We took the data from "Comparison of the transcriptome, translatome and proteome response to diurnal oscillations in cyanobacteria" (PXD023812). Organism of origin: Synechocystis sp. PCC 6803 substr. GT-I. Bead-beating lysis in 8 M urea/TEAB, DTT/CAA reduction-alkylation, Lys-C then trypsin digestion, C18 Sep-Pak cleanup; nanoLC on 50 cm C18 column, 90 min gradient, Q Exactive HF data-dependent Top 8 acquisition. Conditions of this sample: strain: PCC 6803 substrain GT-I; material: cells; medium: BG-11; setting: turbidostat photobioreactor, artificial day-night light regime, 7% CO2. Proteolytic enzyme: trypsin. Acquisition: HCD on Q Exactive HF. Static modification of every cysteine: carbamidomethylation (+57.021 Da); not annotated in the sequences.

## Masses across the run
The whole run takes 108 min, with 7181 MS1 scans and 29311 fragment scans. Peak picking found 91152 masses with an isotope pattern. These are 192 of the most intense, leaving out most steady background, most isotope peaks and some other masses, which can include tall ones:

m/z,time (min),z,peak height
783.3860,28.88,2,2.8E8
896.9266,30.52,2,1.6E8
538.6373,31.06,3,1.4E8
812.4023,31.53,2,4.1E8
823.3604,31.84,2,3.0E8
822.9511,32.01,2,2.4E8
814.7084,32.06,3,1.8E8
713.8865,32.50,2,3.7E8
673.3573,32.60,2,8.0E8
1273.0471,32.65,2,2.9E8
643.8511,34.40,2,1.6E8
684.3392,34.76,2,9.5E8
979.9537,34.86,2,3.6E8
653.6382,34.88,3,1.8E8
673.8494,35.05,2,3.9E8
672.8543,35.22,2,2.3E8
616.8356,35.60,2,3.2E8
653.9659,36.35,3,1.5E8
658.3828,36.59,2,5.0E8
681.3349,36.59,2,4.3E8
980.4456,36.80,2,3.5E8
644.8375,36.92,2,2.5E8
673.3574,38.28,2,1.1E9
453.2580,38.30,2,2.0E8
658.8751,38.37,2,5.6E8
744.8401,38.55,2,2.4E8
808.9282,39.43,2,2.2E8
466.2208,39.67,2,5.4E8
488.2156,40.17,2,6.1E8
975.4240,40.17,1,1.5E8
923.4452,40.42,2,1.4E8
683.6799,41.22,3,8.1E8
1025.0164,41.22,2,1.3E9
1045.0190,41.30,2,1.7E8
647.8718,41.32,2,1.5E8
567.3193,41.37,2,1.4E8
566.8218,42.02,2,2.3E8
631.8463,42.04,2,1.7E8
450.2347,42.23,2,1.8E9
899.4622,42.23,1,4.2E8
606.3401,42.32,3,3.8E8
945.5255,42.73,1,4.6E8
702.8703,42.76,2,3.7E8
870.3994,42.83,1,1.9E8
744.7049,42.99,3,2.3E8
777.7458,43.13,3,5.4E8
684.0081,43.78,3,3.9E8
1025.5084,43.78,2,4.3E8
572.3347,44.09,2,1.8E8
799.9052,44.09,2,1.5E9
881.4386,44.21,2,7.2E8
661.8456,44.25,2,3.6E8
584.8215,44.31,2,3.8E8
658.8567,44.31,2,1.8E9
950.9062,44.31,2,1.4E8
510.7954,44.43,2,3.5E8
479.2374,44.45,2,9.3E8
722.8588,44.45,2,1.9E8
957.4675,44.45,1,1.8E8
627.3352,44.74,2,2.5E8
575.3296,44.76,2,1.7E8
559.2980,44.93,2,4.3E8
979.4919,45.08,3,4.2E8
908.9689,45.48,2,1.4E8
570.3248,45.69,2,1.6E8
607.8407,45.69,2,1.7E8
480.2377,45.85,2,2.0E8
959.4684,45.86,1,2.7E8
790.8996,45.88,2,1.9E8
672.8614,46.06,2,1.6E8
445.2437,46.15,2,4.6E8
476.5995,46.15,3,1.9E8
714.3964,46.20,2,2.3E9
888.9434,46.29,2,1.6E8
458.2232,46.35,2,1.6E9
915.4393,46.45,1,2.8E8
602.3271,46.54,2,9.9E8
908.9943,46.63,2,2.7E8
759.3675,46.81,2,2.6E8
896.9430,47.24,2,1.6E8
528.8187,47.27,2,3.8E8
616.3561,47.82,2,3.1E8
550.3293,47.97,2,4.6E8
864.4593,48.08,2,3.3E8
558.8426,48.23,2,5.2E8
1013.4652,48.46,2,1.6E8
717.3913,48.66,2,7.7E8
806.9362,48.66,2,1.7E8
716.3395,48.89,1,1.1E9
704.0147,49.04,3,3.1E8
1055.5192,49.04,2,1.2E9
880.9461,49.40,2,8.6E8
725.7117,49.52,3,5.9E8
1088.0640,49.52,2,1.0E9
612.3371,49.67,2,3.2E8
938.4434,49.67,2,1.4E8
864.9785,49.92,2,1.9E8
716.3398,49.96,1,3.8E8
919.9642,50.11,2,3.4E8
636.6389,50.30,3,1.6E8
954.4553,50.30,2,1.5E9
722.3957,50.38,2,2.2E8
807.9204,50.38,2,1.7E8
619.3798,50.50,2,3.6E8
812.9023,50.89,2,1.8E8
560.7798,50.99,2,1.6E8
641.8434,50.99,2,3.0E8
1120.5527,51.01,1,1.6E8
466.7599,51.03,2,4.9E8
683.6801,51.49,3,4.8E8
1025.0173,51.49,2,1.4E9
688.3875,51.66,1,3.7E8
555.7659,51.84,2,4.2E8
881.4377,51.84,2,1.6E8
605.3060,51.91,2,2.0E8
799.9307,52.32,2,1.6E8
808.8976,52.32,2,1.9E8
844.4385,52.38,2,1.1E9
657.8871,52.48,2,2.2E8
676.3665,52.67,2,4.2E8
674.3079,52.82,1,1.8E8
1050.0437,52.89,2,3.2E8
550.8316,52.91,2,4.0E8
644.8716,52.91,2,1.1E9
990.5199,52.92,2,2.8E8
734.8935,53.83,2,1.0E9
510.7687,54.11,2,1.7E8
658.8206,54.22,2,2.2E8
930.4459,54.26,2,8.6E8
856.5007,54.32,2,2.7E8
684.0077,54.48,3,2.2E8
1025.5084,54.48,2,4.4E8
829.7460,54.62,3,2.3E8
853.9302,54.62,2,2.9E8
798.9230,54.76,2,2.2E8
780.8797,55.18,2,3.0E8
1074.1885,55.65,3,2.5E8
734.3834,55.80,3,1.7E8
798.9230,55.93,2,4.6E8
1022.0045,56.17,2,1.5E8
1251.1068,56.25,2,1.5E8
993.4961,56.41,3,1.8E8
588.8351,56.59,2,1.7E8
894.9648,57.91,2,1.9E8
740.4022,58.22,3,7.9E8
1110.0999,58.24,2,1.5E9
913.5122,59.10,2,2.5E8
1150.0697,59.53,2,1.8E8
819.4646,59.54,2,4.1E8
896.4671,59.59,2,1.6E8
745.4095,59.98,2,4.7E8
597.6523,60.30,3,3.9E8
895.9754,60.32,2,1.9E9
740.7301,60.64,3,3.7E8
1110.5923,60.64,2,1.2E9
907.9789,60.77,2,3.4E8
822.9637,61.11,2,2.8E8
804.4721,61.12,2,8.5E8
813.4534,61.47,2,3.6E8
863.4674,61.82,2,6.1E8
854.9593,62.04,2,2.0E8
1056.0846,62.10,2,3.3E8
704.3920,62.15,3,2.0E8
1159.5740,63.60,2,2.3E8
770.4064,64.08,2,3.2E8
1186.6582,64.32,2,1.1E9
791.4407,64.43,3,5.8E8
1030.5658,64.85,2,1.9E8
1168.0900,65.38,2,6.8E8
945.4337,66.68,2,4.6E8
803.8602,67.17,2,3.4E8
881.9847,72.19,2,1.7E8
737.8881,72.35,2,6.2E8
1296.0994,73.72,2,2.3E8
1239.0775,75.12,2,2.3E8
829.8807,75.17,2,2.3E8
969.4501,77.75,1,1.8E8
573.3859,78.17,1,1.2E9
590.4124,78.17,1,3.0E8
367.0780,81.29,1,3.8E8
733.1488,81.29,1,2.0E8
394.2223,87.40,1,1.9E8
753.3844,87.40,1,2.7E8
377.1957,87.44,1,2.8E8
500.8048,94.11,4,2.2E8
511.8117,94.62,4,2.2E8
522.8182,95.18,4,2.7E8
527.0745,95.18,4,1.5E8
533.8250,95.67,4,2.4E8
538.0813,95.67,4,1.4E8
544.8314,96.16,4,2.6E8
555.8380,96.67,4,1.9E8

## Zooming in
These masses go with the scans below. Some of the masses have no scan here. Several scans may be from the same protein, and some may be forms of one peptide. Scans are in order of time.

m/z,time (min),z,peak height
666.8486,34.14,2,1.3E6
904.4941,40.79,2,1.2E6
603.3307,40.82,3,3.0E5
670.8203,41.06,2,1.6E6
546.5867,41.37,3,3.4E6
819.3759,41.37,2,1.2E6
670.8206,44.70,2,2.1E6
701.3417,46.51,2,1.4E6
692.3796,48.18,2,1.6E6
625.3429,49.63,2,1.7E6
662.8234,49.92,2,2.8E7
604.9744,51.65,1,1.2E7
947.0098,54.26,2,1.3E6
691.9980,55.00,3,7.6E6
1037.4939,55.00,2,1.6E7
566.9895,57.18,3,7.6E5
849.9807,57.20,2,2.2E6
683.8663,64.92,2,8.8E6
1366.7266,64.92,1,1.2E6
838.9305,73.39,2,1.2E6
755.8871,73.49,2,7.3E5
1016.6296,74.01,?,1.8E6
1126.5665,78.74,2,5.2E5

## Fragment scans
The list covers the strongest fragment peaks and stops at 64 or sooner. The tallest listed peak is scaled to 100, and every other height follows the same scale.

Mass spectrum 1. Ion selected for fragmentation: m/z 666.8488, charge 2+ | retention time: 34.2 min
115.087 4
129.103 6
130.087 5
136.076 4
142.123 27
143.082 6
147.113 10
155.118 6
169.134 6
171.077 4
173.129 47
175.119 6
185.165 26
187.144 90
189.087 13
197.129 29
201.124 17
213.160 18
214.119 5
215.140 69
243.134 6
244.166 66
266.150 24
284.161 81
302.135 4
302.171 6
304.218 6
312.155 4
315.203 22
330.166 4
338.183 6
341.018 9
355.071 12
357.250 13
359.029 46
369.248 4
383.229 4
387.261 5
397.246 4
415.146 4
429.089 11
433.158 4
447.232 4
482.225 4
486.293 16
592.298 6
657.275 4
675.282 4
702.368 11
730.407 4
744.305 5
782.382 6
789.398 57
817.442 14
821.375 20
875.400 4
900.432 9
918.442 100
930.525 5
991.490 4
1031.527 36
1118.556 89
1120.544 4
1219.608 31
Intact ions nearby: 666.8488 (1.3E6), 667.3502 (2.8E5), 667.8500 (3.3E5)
Peak assignments:
- y1-H2O, 129.103
- y1-NH3, 130.087
- y1, 147.113
- int(TS-H2O), 171.077
- int(SI-CO), 173.129
- a2, 187.144
- int(TS), 189.087
- b2-H2O, 197.129
- int(SI), 201.124
- b2, 215.140
- int(IE), 243.134
- y2, 244.166
- b3-H2O, 284.161
- b3, 302.171
- int(SIE-H2O), 312.155
- int(SIE), 330.166
- y3, 357.250
- b4-H2O, 397.246
- int(ESTD), 433.158
- y4, 486.293
- y6, 702.368
- y7, 789.398
- y8-H2O, 900.432
- y8, 918.442
- y9, 1031.527
- y10, 1118.556
- y11, 1219.608
Candidates:
1) ITSIESTDELPK: 99%
From: Transcription-repair-coupling factor (mfd, Q55750)

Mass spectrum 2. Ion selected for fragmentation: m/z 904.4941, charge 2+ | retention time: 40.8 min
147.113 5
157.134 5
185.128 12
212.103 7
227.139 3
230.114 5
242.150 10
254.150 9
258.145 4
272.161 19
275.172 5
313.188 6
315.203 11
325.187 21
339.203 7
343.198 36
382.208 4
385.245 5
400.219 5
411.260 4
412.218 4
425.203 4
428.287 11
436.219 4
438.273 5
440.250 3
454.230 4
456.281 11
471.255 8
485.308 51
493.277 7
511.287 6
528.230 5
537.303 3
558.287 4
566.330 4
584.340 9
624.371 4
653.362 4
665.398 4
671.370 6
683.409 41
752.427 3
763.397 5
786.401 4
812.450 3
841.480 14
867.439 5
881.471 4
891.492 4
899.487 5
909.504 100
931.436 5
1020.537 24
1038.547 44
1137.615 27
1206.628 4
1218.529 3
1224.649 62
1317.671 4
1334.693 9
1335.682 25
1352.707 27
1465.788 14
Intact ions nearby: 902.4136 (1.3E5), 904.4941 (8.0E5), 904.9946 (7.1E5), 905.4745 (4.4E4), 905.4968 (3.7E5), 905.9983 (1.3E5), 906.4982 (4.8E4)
Peak assignments:
- y1, 147.113
- a2, 157.134
- b2, 185.128
- int(ASA-H2O), 212.103
- int(ASA), 230.114
- int(LQ), 242.150
- b3-H2O, 254.150
- y2-NH3, 258.145
- b3, 272.161
- y2, 275.172
- int(ALQ), 313.188
- a4, 315.203
- b4-H2O, 325.187
- int(PLQ), 339.203
- b4, 343.198
- int(SALQ), 400.219
- int(PEPT), 425.203
- a5, 428.287
- b5-H2O, 438.273
- int(TPLQ), 440.250
- b5, 456.281
- y4, 485.308
- int(PTPLQ), 537.303
- b6-H2O, 566.330
- b6, 584.340
- b7-H2O, 653.362
- y6-H2O, 665.398
- b7, 671.370
- y6, 683.409
- b8-H2O, 752.427
- y7, 812.450
- b9-H2O, 881.471
- y8-H2O, 891.492
- b9, 899.487
- y8, 909.504
- y9-H2O, 1020.537
- y9, 1038.547
- y10, 1137.615
- y11-H2O, 1206.628
- y11, 1224.649
- y12-H2O, 1334.693
- y12-NH3, 1335.682
- y12, 1352.707
- y13, 1465.788
Candidates:
1) IASALQSVEPEPTPLQK: 99%
From: Cation-transporting ATPase E1-E2 ATPase (sll0672, Q59999)

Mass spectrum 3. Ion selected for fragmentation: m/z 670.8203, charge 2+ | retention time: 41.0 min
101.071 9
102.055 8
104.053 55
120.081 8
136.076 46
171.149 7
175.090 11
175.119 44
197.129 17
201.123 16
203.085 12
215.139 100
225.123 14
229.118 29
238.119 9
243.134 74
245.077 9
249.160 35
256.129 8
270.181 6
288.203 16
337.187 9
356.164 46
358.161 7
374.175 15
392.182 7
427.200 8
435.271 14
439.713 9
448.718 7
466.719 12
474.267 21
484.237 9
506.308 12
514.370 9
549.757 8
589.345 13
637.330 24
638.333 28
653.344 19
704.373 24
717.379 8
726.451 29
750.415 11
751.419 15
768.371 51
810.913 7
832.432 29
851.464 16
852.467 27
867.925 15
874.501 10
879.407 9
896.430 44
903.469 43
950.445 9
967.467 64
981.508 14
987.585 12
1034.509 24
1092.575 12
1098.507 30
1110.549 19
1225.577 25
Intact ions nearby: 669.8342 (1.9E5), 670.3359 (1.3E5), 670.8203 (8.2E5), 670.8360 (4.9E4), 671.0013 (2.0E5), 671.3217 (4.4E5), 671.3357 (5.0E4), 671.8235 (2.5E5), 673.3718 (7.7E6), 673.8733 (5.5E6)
Peak assignments:
- immonium Q, 101.071
- a1, 102.055
- immonium M, 104.053
- immonium F, 120.081
- int(MA-CO), 175.090
- y1, 175.119
- int(MA), 203.085
- a2, 215.139
- b2-H2O, 225.123
- b2, 243.134
- y2, 288.203
- b3-H2O, 356.164
- b3, 374.175
- b4-H2O, 427.200
- y3, 435.271
- y7-H2O++, 439.713
- y7++, 448.718
- y8++, 484.237
- y4, 506.308
- y9++, 549.757
- y5-CH4SO, 589.345
- y5, 653.344
- y6-CH4SO, 704.373
- y6, 768.371
- y7-CH4SO, 832.432
- y7-NH3, 879.407
- y7, 896.430
- y8-CH4SO, 903.469
- y8-NH3, 950.445
- y8, 967.467
- y9, 1098.507
Candidates:
1) ELMAQDM[+15.9949]AFIR: 99%
From: GDP-mannose 4,6-dehydratase (rfbD, P72586)
Looks chimeric with: IDEETLYGIER, charge 2, m/z 669.33; its peaks: b2 229.118, b3 358.161, y4 474.267, y5 637.330, y6 750.415, y7 851.464, b9 1034.509

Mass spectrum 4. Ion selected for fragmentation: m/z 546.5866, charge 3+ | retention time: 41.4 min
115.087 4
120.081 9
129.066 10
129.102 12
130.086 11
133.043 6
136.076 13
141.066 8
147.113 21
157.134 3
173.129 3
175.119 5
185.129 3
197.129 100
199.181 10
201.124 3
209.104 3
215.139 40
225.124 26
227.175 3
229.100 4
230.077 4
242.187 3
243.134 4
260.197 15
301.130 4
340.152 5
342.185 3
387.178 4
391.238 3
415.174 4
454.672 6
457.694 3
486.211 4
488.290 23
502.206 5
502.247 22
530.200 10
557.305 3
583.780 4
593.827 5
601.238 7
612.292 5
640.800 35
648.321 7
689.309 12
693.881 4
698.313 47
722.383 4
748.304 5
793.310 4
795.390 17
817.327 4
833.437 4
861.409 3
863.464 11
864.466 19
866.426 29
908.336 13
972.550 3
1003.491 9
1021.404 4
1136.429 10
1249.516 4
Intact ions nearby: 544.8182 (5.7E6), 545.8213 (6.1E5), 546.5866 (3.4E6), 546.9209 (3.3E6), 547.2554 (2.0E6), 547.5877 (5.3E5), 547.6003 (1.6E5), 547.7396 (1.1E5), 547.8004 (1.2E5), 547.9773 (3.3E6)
Peak assignments:
- immonium F, 120.081
- y1-H2O, 129.102
- y1-NH3, 130.086
- immonium C(cam), 133.043
- immonium Y, 136.076
- y1, 147.113
- int(HA), 209.104
- a2, 215.139
- b2-H2O, 225.124
- int(PM), 229.100
- int(DGG), 230.077
- y2-H2O, 242.187
- b2, 243.134
- y2, 260.197
- int(YH), 301.130
- b3-H2O, 340.152
- int(PML), 342.185
- y3, 391.238
- int(GGYH), 415.174
- y4, 488.290
- y8++, 502.247
- y9++, 583.780
- y10++, 612.292
- y11++, 640.800
- y5, 648.321
- y12-H2O++, 689.309
- y12++, 698.313
- y6, 795.390
- y7, 866.426
- y8, 1003.491
Candidates:
1) ELDGGYHAFCPMLK: 99%
From: UPF0150 protein ssr1765 (ssr1765, P72913)

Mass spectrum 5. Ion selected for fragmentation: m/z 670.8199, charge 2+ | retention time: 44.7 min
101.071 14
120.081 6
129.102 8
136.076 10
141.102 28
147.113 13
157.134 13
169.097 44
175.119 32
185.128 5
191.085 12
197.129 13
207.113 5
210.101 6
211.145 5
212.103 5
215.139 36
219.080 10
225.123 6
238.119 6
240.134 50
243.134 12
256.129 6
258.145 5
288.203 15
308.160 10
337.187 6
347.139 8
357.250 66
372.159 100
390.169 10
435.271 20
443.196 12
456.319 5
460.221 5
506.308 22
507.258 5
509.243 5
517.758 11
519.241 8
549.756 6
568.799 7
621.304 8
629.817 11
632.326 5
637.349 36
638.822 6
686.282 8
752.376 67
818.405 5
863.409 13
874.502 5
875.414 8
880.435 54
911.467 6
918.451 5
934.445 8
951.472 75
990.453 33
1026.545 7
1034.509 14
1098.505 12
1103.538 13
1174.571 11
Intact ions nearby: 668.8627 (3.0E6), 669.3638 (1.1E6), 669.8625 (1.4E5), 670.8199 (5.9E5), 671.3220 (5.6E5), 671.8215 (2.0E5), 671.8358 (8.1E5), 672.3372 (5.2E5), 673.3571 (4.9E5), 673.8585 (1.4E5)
Same precursor as scan 3, but 4 min later. A modification may sit on another residue here, which would move the fragments between the two sites. Shared peaks include that scan's b2, y1, y2, y3, y4, y9 and y9++.
Peak assignments:
- immonium Q, 101.071
- immonium F, 120.081
- y1, 175.119
- int(M[+15.9949]A-CO), 191.085
- a2, 215.139
- int(M[+15.9949]A), 219.080
- b2-H2O, 225.123
- b2, 243.134
- y2, 288.203
- int(M[+15.9949]AQ), 347.139
- b3-H2O, 372.159
- b3, 390.169
- y3, 435.271
- b4-H2O, 443.196
- int(LM[+15.9949]AQ), 460.221
- y4, 506.308
- y9-CH4SO++, 517.758
- y9++, 549.756
- y5, 637.349
- precursor-CH4SO++, 638.822
- b6-H2O, 686.282
- y6, 752.376
- y7-NH3, 863.409
- y7, 880.435
- y8-NH3, 934.445
- y8, 951.472
- y9-CH4SO, 1034.509
- y9, 1098.505
Candidates:
1) ELM[+15.9949]AQDMAFIR: 99%
From: GDP-mannose 4,6-dehydratase (rfbD, P72586)

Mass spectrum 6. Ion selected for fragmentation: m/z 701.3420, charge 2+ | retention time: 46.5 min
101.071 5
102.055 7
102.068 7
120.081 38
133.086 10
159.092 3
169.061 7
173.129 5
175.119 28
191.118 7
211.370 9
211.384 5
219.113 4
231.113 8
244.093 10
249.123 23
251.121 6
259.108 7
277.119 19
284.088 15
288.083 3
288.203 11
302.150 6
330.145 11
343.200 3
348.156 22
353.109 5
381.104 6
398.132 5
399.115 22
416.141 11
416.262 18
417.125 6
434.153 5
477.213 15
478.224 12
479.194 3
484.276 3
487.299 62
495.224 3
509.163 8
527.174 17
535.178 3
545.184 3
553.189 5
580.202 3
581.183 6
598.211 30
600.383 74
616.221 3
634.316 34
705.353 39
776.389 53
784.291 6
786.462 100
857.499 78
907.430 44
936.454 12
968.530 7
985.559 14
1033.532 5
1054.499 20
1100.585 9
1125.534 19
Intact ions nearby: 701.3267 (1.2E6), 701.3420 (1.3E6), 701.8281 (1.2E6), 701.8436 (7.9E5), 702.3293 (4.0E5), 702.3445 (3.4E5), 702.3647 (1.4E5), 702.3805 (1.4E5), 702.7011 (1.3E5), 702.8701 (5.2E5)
Peak assignments:
- immonium Q, 101.071
- a1, 102.055
- immonium W, 159.092
- b2-H2O, 169.061
- y1, 175.119
- int(DQ), 244.093
- b3-H2O, 284.088
- int(GDD), 288.083
- y2, 288.203
- b4-H2O, 399.115
- int(GDDQ), 416.141
- y3, 416.262
- b4, 417.125
- y4, 487.299
- b5-H2O, 527.174
- b5, 545.184
- b6-H2O, 598.211
- y5, 600.383
- b6, 616.221
- b7-H2O, 784.291
- y6, 786.462
- y7, 857.499
- y8-NH3, 968.530
- y8, 985.559
- y9, 1100.585
Candidates:
1) EGDDQAWLAQIR: 99%
From: UDP-N-acetylmuramoylalanine--D-glutamate ligase (murD, P73668)
Looks chimeric with: EFAFMAAGVSSER, charge 2, m/z 701.33; its peaks: b2 277.119, b3 348.156, y4 478.224, b4 495.224, y6 634.316, y7 705.353, y8 776.389, y9 907.430, y10 1054.499, y11 1125.534

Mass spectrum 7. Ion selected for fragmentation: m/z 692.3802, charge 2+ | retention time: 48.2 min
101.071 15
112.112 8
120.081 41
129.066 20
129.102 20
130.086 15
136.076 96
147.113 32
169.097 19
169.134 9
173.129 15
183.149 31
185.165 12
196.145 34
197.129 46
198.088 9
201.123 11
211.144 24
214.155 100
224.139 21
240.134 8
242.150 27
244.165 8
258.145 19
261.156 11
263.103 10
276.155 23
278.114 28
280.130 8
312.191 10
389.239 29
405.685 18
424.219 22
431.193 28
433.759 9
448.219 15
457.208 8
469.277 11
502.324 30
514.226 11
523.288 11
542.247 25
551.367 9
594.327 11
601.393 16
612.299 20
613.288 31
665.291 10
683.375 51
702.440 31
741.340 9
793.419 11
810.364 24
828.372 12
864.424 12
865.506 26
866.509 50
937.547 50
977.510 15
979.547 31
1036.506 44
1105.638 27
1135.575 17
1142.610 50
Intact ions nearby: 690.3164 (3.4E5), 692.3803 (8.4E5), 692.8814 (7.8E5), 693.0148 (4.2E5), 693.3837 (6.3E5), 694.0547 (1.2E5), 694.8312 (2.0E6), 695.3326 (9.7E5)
Peak assignments:
- a1, 101.071
- y1-H2O, 129.102
- y1-NH3, 130.086
- immonium Y, 136.076
- y1, 147.113
- int(TV-CO), 173.129
- int(TV), 201.123
- a2, 214.155
- b2-H2O, 224.139
- b2, 242.150
- y2-H2O, 258.145
- y2, 276.155
- int(YN), 278.114
- y3, 389.239
- y4, 502.324
- y5, 601.393
- b5-NH3, 665.291
- precursor-H2O++, 683.375
- y6, 702.440
- b7-H2O, 864.424
- y7, 865.506
- b8-H2O, 977.510
- y8, 979.547
- y9, 1142.610
Candidates:
1) QIYNYTVLLEK: 99%
From: UPF0150 protein ssr1765 (ssr1765, P72913)

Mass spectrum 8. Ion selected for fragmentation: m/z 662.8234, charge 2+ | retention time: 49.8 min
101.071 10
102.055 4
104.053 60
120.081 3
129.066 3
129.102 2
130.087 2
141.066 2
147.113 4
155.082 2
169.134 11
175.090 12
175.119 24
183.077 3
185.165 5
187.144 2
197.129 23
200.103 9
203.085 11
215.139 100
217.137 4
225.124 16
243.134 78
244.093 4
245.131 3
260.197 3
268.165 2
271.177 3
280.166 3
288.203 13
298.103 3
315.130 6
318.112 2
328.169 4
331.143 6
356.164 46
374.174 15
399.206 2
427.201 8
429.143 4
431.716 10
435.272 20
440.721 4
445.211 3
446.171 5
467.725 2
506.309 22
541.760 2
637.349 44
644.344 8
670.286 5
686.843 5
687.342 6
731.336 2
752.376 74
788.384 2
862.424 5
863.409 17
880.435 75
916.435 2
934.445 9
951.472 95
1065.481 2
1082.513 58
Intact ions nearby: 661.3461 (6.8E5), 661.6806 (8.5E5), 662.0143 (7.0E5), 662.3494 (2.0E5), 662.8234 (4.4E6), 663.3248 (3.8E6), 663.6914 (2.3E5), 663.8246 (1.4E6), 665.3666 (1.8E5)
Relative to scan 5, this peptide measures about 15.99 Da lighter. The peaks in common include that scan's y1, y2, y3, y4, y5, y6, y7 and y8. Shifted by that mass, divided by the ion's charge: scan 5's b3 to 374.174, y9 to 1082.513, y9++ to 541.760.
Peak assignments:
- immonium Q, 101.071
- a1, 102.055
- immonium M, 104.053
- immonium F, 120.081
- int(MA-CO), 175.090
- y1, 175.119
- int(AQ), 200.103
- int(MA), 203.085
- a2, 215.139
- int(LM-CO), 217.137
- b2-H2O, 225.124
- b2, 243.134
- int(QD), 244.093
- int(LM), 245.131
- y2-NH3, 271.177
- y2, 288.203
- int(AQD), 315.130
- int(DMA), 318.112
- int(MAQ), 331.143
- b3-H2O, 356.164
- b3, 374.174
- b4-H2O, 427.201
- y7-H2O++, 431.716
- y3, 435.272
- y7++, 440.721
- b4, 445.211
- int(MAQD), 446.171
- y8-NH3++, 467.725
- y4, 506.309
- y9++, 541.760
- y5, 637.349
- b6-H2O, 670.286
- y6, 752.376
- y7-H2O, 862.424
- y7-NH3, 863.409
- y7, 880.435
- y8-NH3, 934.445
- y8, 951.472
- y9-NH3, 1065.481
- y9, 1082.513
Candidates:
1) ELMAQDMAFIR: 99%
From: GDP-mannose 4,6-dehydratase (rfbD, P72586)

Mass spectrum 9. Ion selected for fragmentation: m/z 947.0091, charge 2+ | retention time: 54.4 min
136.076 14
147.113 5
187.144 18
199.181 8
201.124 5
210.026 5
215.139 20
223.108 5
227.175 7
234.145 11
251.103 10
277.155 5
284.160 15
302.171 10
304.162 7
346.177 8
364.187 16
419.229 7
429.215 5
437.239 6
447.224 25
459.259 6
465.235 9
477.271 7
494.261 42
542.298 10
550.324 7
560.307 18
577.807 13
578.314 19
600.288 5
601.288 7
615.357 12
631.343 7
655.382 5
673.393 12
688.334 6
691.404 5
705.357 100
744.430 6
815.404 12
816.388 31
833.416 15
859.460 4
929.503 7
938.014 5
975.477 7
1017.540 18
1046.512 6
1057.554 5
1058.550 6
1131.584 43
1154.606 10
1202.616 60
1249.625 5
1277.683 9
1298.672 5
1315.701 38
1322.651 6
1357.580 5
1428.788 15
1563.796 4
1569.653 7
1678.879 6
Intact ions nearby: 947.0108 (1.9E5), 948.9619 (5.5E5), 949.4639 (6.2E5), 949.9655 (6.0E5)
Peak assignments:
- immonium Y, 136.076
- y1, 147.113
- a2, 187.144
- int(LL-CO), 199.181
- int(LS), 201.124
- b2, 215.139
- int(SY-CO), 223.108
- int(LL), 227.175
- y2, 234.145
- int(SY), 251.103
- int(YL), 277.155
- b3-H2O, 284.160
- b3, 302.171
- int(LSY-H2O), 346.177
- int(LSY), 364.187
- a4, 437.239
- b4-H2O, 447.224
- b4, 465.235
- int(LSYL), 477.271
- y4, 494.261
- a5, 550.324
- b5-H2O, 560.307
- b5, 578.314
- b6-H2O, 673.393
- y6-NH3, 688.334
- b6, 691.404
- y6, 705.357
- b7-H2O, 744.430
- y7-H2O, 815.404
- y7-NH3, 816.388
- y7, 833.416
- b8-NH3, 859.460
- b9-H2O, 929.503
- y9, 1017.540
- y10, 1131.584
- y11, 1202.616
- y12-NH3, 1298.672
- y12, 1315.701
- y13, 1428.788
- y15, 1678.879
Candidates:
1) TLSYLLANAIQPNPYSK: 99%
From: Slr1597 protein (slr1597, P72976)

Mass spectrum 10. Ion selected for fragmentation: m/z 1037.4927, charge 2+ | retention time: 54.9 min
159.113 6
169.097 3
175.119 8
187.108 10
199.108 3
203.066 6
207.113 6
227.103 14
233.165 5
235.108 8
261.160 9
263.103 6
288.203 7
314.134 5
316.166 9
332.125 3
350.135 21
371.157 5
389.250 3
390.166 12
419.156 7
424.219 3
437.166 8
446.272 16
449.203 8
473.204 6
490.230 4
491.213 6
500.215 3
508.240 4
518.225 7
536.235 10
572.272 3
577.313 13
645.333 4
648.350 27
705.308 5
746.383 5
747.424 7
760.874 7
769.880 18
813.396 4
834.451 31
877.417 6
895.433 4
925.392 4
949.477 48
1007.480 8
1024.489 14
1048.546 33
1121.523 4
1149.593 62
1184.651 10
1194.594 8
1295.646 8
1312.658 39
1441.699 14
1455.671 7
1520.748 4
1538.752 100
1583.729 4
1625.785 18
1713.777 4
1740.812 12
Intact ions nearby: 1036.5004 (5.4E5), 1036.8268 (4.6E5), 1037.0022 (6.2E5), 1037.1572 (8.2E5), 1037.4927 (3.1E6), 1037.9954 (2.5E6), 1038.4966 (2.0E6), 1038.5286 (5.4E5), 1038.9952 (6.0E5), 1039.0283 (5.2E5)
Peak assignments:
- a2, 159.113
- b2-H2O, 169.097
- y1, 175.119
- b2, 187.108
- int(PE-CO), 199.108
- int(DS), 203.066
- int(SF-CO), 207.113
- int(PE), 227.103
- int(SF), 235.108
- int(FD), 263.103
- y2, 288.203
- int(SPE), 314.134
- b3-H2O, 316.166
- int(SFD-H2O), 332.125
- int(SFD), 350.135
- y3, 389.250
- int(PEY), 390.166
- int(SFDS), 437.166
- y4, 446.272
- b4, 449.203
- int(PEYT), 491.213
- a5, 508.240
- b5-H2O, 518.225
- b5, 536.235
- y5, 577.313
- y6, 648.350
- int(PEYTVD), 705.308
- y7, 747.424
- y14-H2O++, 760.874
- y14++, 769.880
- y15++, 813.396
- y8, 834.451
- b8, 925.392
- y9, 949.477
- y10, 1048.546
- y11, 1149.593
- y12, 1312.658
- y13, 1441.699
- y14-H2O, 1520.748
- y14, 1538.752
- y15, 1625.785
- y16, 1740.812
Candidates:
1) VSFDSPEYTVDSVAMGTLR: 99%
From: GDP-mannose 4,6-dehydratase (rfbD, P72586)

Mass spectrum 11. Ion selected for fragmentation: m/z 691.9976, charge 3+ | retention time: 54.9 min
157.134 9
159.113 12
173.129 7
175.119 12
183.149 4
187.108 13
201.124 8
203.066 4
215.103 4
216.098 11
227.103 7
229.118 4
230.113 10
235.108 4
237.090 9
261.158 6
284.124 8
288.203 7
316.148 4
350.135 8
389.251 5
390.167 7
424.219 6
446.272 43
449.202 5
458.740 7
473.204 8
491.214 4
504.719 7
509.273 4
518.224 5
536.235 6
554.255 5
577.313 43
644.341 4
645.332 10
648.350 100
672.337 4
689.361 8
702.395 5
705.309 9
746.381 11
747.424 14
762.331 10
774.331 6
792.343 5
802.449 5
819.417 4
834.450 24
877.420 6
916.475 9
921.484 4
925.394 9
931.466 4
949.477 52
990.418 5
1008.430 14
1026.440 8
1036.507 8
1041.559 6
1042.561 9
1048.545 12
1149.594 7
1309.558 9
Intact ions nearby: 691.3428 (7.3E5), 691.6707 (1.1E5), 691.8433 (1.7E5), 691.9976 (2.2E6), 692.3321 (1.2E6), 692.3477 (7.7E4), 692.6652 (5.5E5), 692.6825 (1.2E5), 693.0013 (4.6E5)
The same neutral mass as scan 10, at another charge and at about the same time. Shared peaks include scan 10's y4, y5, y6, y7, y8, y9, y10 and y11.
Peak assignments:
- a2, 159.113
- int(TV-CO), 173.129
- y1, 175.119
- b2, 187.108
- int(TV), 201.124
- int(DS), 203.066
- int(VD), 215.103
- int(PE), 227.103
- int(SF), 235.108
- y2, 288.203
- int(TVD), 316.148
- int(SFD), 350.135
- y3, 389.251
- int(PEY), 390.167
- y4, 446.272
- b4, 449.202
- int(PEYT), 491.214
- b5-H2O, 518.224
- b5, 536.235
- y5, 577.313
- y6, 648.350
- int(PEYTVD), 705.309
- y7, 747.424
- b7, 762.331
- y8, 834.450
- b8, 925.394
- y9-H2O, 931.466
- y9, 949.477
- b9-H2O, 1008.430
- b9, 1026.440
- y10, 1048.545
- y11, 1149.594
- b12-H2O, 1309.558
Candidates:
1) VSFDSPEYTVDSVAMGTLR: 99%
From: GDP-mannose 4,6-dehydratase (rfbD, P72586)

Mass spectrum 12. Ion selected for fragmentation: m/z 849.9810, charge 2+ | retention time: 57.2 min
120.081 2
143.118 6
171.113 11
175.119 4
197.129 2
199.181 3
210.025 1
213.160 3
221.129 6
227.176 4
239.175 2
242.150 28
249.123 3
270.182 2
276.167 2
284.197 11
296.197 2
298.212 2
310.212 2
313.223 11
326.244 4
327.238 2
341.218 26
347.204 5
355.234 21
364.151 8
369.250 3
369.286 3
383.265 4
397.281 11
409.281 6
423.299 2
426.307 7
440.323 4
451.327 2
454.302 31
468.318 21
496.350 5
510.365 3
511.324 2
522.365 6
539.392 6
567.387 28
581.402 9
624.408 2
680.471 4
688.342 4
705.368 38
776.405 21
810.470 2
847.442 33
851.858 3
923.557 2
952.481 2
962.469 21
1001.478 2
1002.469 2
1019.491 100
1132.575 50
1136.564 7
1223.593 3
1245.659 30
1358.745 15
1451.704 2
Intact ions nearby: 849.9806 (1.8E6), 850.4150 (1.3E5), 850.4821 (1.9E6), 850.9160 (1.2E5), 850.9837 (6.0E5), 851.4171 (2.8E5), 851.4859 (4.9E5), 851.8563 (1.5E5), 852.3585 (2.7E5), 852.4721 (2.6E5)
Peak assignments:
- immonium F, 120.081
- a2, 143.118
- b2, 171.113
- y1, 175.119
- int(LL-CO), 199.181
- int(VL), 213.160
- int(LL), 227.176
- b3, 242.150
- int(VAV), 270.182
- y2, 276.167
- int(AVL), 284.197
- a4, 313.223
- int(VLL), 326.244
- b4, 341.218
- y3, 347.204
- int(VAVL), 383.265
- int(AVLL), 397.281
- a5, 426.307
- b5, 454.302
- a6, 539.392
- b6, 567.387
- b7, 680.471
- y6-NH3, 688.342
- y6, 705.368
- y7, 776.405
- y8, 847.442
- b10, 923.557
- y9, 962.469
- y10-H2O, 1001.478
- y10-NH3, 1002.469
- y10, 1019.491
- y11, 1132.575
- y12, 1245.659
- y13, 1358.745
Candidates:
1) AVAVLLIGDAAPNFATR: 99%
From: UDP-N-acetylmuramoylalanine--D-glutamate ligase (murD, P73668)

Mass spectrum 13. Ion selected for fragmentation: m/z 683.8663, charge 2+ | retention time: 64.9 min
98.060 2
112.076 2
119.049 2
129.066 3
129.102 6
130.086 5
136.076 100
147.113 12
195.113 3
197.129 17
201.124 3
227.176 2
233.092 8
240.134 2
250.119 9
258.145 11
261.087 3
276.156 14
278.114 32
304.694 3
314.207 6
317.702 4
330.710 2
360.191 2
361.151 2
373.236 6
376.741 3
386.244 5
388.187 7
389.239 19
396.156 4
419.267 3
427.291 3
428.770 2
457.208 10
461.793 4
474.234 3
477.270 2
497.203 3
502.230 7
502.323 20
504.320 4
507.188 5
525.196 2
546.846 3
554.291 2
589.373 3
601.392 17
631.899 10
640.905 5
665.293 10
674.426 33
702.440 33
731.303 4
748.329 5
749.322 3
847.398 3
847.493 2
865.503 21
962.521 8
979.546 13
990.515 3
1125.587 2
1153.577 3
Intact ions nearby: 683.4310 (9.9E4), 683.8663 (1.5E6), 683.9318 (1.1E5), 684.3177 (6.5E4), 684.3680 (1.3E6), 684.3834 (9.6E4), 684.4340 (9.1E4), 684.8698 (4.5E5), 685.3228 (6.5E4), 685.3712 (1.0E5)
Against scan 7, the neutral mass is about 17.03 Da lighter. Recurring here: that scan's y1, y2, y3, y4, y5, y6, y7 and y8.
Peak assignments:
- y1-H2O, 129.102
- y1-NH3, 130.086
- immonium Y, 136.076
- y1, 147.113
- a2, 197.129
- int(TV), 201.124
- int(LL), 227.176
- int(YN-CO), 250.119
- y2-H2O, 258.145
- y2, 276.156
- int(YN), 278.114
- int(TVL), 314.207
- a3, 360.191
- b3, 388.187
- y3, 389.239
- int(TVLL), 427.291
- a4, 474.234
- int(YTVL), 477.270
- b4, 502.230
- y4, 502.323
- y5, 601.392
- b5, 665.293
- y6, 702.440
- b6-H2O, 748.329
- b7-H2O, 847.398
- y7-H2O, 847.493
- y7, 865.503
- y8-NH3, 962.521
- y8, 979.546
- y9-NH3, 1125.587
Candidates:
1) [-17.0265]-QIYNYTVLLEK: 99%
From: UPF0150 protein ssr1765 (ssr1765, P72913)

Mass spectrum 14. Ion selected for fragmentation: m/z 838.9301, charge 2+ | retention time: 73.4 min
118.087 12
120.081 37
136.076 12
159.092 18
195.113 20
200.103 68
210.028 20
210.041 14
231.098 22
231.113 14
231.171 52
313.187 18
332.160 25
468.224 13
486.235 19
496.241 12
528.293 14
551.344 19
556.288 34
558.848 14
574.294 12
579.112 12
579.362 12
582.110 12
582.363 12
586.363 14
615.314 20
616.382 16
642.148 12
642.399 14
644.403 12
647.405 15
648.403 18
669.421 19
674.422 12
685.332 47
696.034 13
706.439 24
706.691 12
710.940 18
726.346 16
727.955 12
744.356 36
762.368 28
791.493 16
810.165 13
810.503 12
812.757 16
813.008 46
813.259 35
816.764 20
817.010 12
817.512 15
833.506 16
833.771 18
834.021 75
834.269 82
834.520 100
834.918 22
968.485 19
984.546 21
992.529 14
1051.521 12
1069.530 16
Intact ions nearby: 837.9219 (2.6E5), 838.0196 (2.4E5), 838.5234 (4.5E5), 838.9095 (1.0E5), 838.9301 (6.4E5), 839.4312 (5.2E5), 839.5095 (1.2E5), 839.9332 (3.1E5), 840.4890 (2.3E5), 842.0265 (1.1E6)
Peak assignments:
- y1, 118.087
- immonium F, 120.081
- immonium W, 159.092
- b2, 200.103
- y2, 231.171
- b3, 313.187
- int(LGWE), 486.235
- a5, 528.293
- b5, 556.288
- b6, 685.332
- b9, 968.485
- y9, 992.529
- b10-H2O, 1051.521
- b10, 1069.530
Candidates:
1) AQLGWEPSVTFTELV: 99%
From: GDP-mannose 4,6-dehydratase (rfbD, P72586)

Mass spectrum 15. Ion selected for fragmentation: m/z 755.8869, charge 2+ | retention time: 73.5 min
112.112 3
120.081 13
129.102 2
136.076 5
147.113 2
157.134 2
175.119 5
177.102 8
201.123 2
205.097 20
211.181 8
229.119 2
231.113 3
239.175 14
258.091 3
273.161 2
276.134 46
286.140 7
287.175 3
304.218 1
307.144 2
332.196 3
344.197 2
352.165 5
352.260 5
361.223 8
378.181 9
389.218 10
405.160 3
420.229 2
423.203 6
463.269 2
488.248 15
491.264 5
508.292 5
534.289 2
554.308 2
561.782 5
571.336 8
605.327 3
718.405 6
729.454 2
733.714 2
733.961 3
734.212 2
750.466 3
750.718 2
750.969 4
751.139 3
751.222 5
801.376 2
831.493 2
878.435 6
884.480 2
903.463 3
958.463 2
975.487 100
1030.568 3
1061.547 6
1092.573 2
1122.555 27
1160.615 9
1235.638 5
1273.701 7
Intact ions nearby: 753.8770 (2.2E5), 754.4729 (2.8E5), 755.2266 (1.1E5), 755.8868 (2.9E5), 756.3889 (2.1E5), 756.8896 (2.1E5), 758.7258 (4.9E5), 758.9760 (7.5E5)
Peak assignments:
- immonium F, 120.081
- y1, 175.119
- a2, 177.102
- b2, 205.097
- int(PC), 258.091
- b3, 276.134
- int(FAL), 332.196
- a4, 361.223
- b4, 389.218
- int(FPC), 405.160
- y7++, 488.248
- y4-NH3, 554.308
- y8++, 561.782
- y4, 571.336
- y5, 718.405
- int(PCFPWL), 801.376
- y6, 878.435
- y7-NH3, 958.463
- y7, 975.487
- y8, 1122.555
- y9, 1235.638
Candidates:
1) GFALFPCFPWLR: 99%
From: Carboxyaminopropylagmatine decarboxylase (sll0873, P73562)

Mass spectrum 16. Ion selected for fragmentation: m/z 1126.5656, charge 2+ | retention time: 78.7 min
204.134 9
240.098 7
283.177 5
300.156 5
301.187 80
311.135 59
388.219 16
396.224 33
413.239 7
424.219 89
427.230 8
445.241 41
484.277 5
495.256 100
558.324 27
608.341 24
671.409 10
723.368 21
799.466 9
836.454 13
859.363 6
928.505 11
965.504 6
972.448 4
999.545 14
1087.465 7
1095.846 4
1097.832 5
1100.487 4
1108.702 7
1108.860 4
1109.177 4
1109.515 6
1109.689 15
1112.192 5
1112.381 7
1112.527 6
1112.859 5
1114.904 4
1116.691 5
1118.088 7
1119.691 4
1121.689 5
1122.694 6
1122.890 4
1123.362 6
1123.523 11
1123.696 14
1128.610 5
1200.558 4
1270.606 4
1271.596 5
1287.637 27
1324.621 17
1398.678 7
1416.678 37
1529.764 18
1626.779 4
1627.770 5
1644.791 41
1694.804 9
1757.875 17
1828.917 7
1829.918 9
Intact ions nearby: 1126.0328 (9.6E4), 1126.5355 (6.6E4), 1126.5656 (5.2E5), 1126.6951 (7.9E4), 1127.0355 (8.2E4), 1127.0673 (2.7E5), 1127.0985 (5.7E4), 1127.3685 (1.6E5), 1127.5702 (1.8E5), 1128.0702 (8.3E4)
Peak assignments:
- y2, 204.134
- b2, 240.098
- y3-H2O, 283.177
- int(ALD), 300.156
- y3, 301.187
- b3, 311.135
- y4, 388.219
- a4, 396.224
- int(LALD), 413.239
- b4, 424.219
- y5-H2O, 427.230
- y5, 445.241
- int(EQIL), 484.277
- b5, 495.256
- y6, 558.324
- b6, 608.341
- y7, 671.409
- b7, 723.368
- y8, 799.466
- b8, 836.454
- y9, 928.505
- y10, 999.545
- y12-NH3, 1270.606
- y12, 1287.637
- b12, 1324.621
- y13-H2O, 1398.678
- y13, 1416.678
- y14, 1529.764
- y15-H2O, 1626.779
- y15-NH3, 1627.770
- y15, 1644.791
- b15, 1694.804
- y16, 1757.875
- y17, 1828.917
- y17 isotope, 1829.918
Candidates:
1) [-17.0265]-QQALALDIECQAEQILGSPGK: 99%
From: Universal stress protein Slr1101 (slr1101, P72745)

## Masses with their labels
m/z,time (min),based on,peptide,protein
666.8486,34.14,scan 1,ITSIESTDELPK,mfd
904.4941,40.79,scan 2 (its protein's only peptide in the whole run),IASALQSVEPEPTPLQK,Cation-transporting ATPase E1-E2 ATPase (Q59999) (rests on one peptide)
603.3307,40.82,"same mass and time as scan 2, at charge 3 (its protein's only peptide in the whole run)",IASALQSVEPEPTPLQK,Cation-transporting ATPase E1-E2 ATPase (Q59999) (rests on one peptide)
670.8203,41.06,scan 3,ELMAQDM[+15.9949]AFIR,rfbD
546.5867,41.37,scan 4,ELDGGYHAFCPMLK,ssr1765
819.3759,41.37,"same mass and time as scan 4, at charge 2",ELDGGYHAFCPMLK,ssr1765
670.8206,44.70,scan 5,ELM[+15.9949]AQDMAFIR,rfbD
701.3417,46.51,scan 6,EGDDQAWLAQIR,murD
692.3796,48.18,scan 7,QIYNYTVLLEK,ssr1765
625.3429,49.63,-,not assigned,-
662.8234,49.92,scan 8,ELMAQDMAFIR,rfbD
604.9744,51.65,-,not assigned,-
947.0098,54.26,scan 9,TLSYLLANAIQPNPYSK,Slr1597 protein (P72976)
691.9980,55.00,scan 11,VSFDSPEYTVDSVAMGTLR,rfbD
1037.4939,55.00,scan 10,VSFDSPEYTVDSVAMGTLR,rfbD
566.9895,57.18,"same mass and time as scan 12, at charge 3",AVAVLLIGDAAPNFATR,murD
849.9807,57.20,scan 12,AVAVLLIGDAAPNFATR,murD
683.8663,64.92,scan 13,[-17.0265]-QIYNYTVLLEK,ssr1765
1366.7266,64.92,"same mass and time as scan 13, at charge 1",[-17.0265]-QIYNYTVLLEK,ssr1765
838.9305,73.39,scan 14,AQLGWEPSVTFTELV,rfbD
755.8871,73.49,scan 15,GFALFPCFPWLR,sll0873
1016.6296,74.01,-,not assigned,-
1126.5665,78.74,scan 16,[-17.0265]-QQALALDIECQAEQILGSPGK,slr1101

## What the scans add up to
- Scans 3, 5, 8, 10, 11 and 14: 3 peptides of GDP-mannose 4,6-dehydratase (rfbD, P72586). These scans cover residues 96-114, 306-320 and 344-354 of its 362 residues.
- Scans 4, 7 and 13: 2 peptides of UPF0150 protein ssr1765 (ssr1765, P72913). These scans cover residues 7-31 of its 79 residues.
- Scans 6 and 12: 2 peptides of UDP-N-acetylmuramoylalanine--D-glutamate ligase (murD, P73668). These scans cover residues 358-369 and 372-388 of its 452 residues.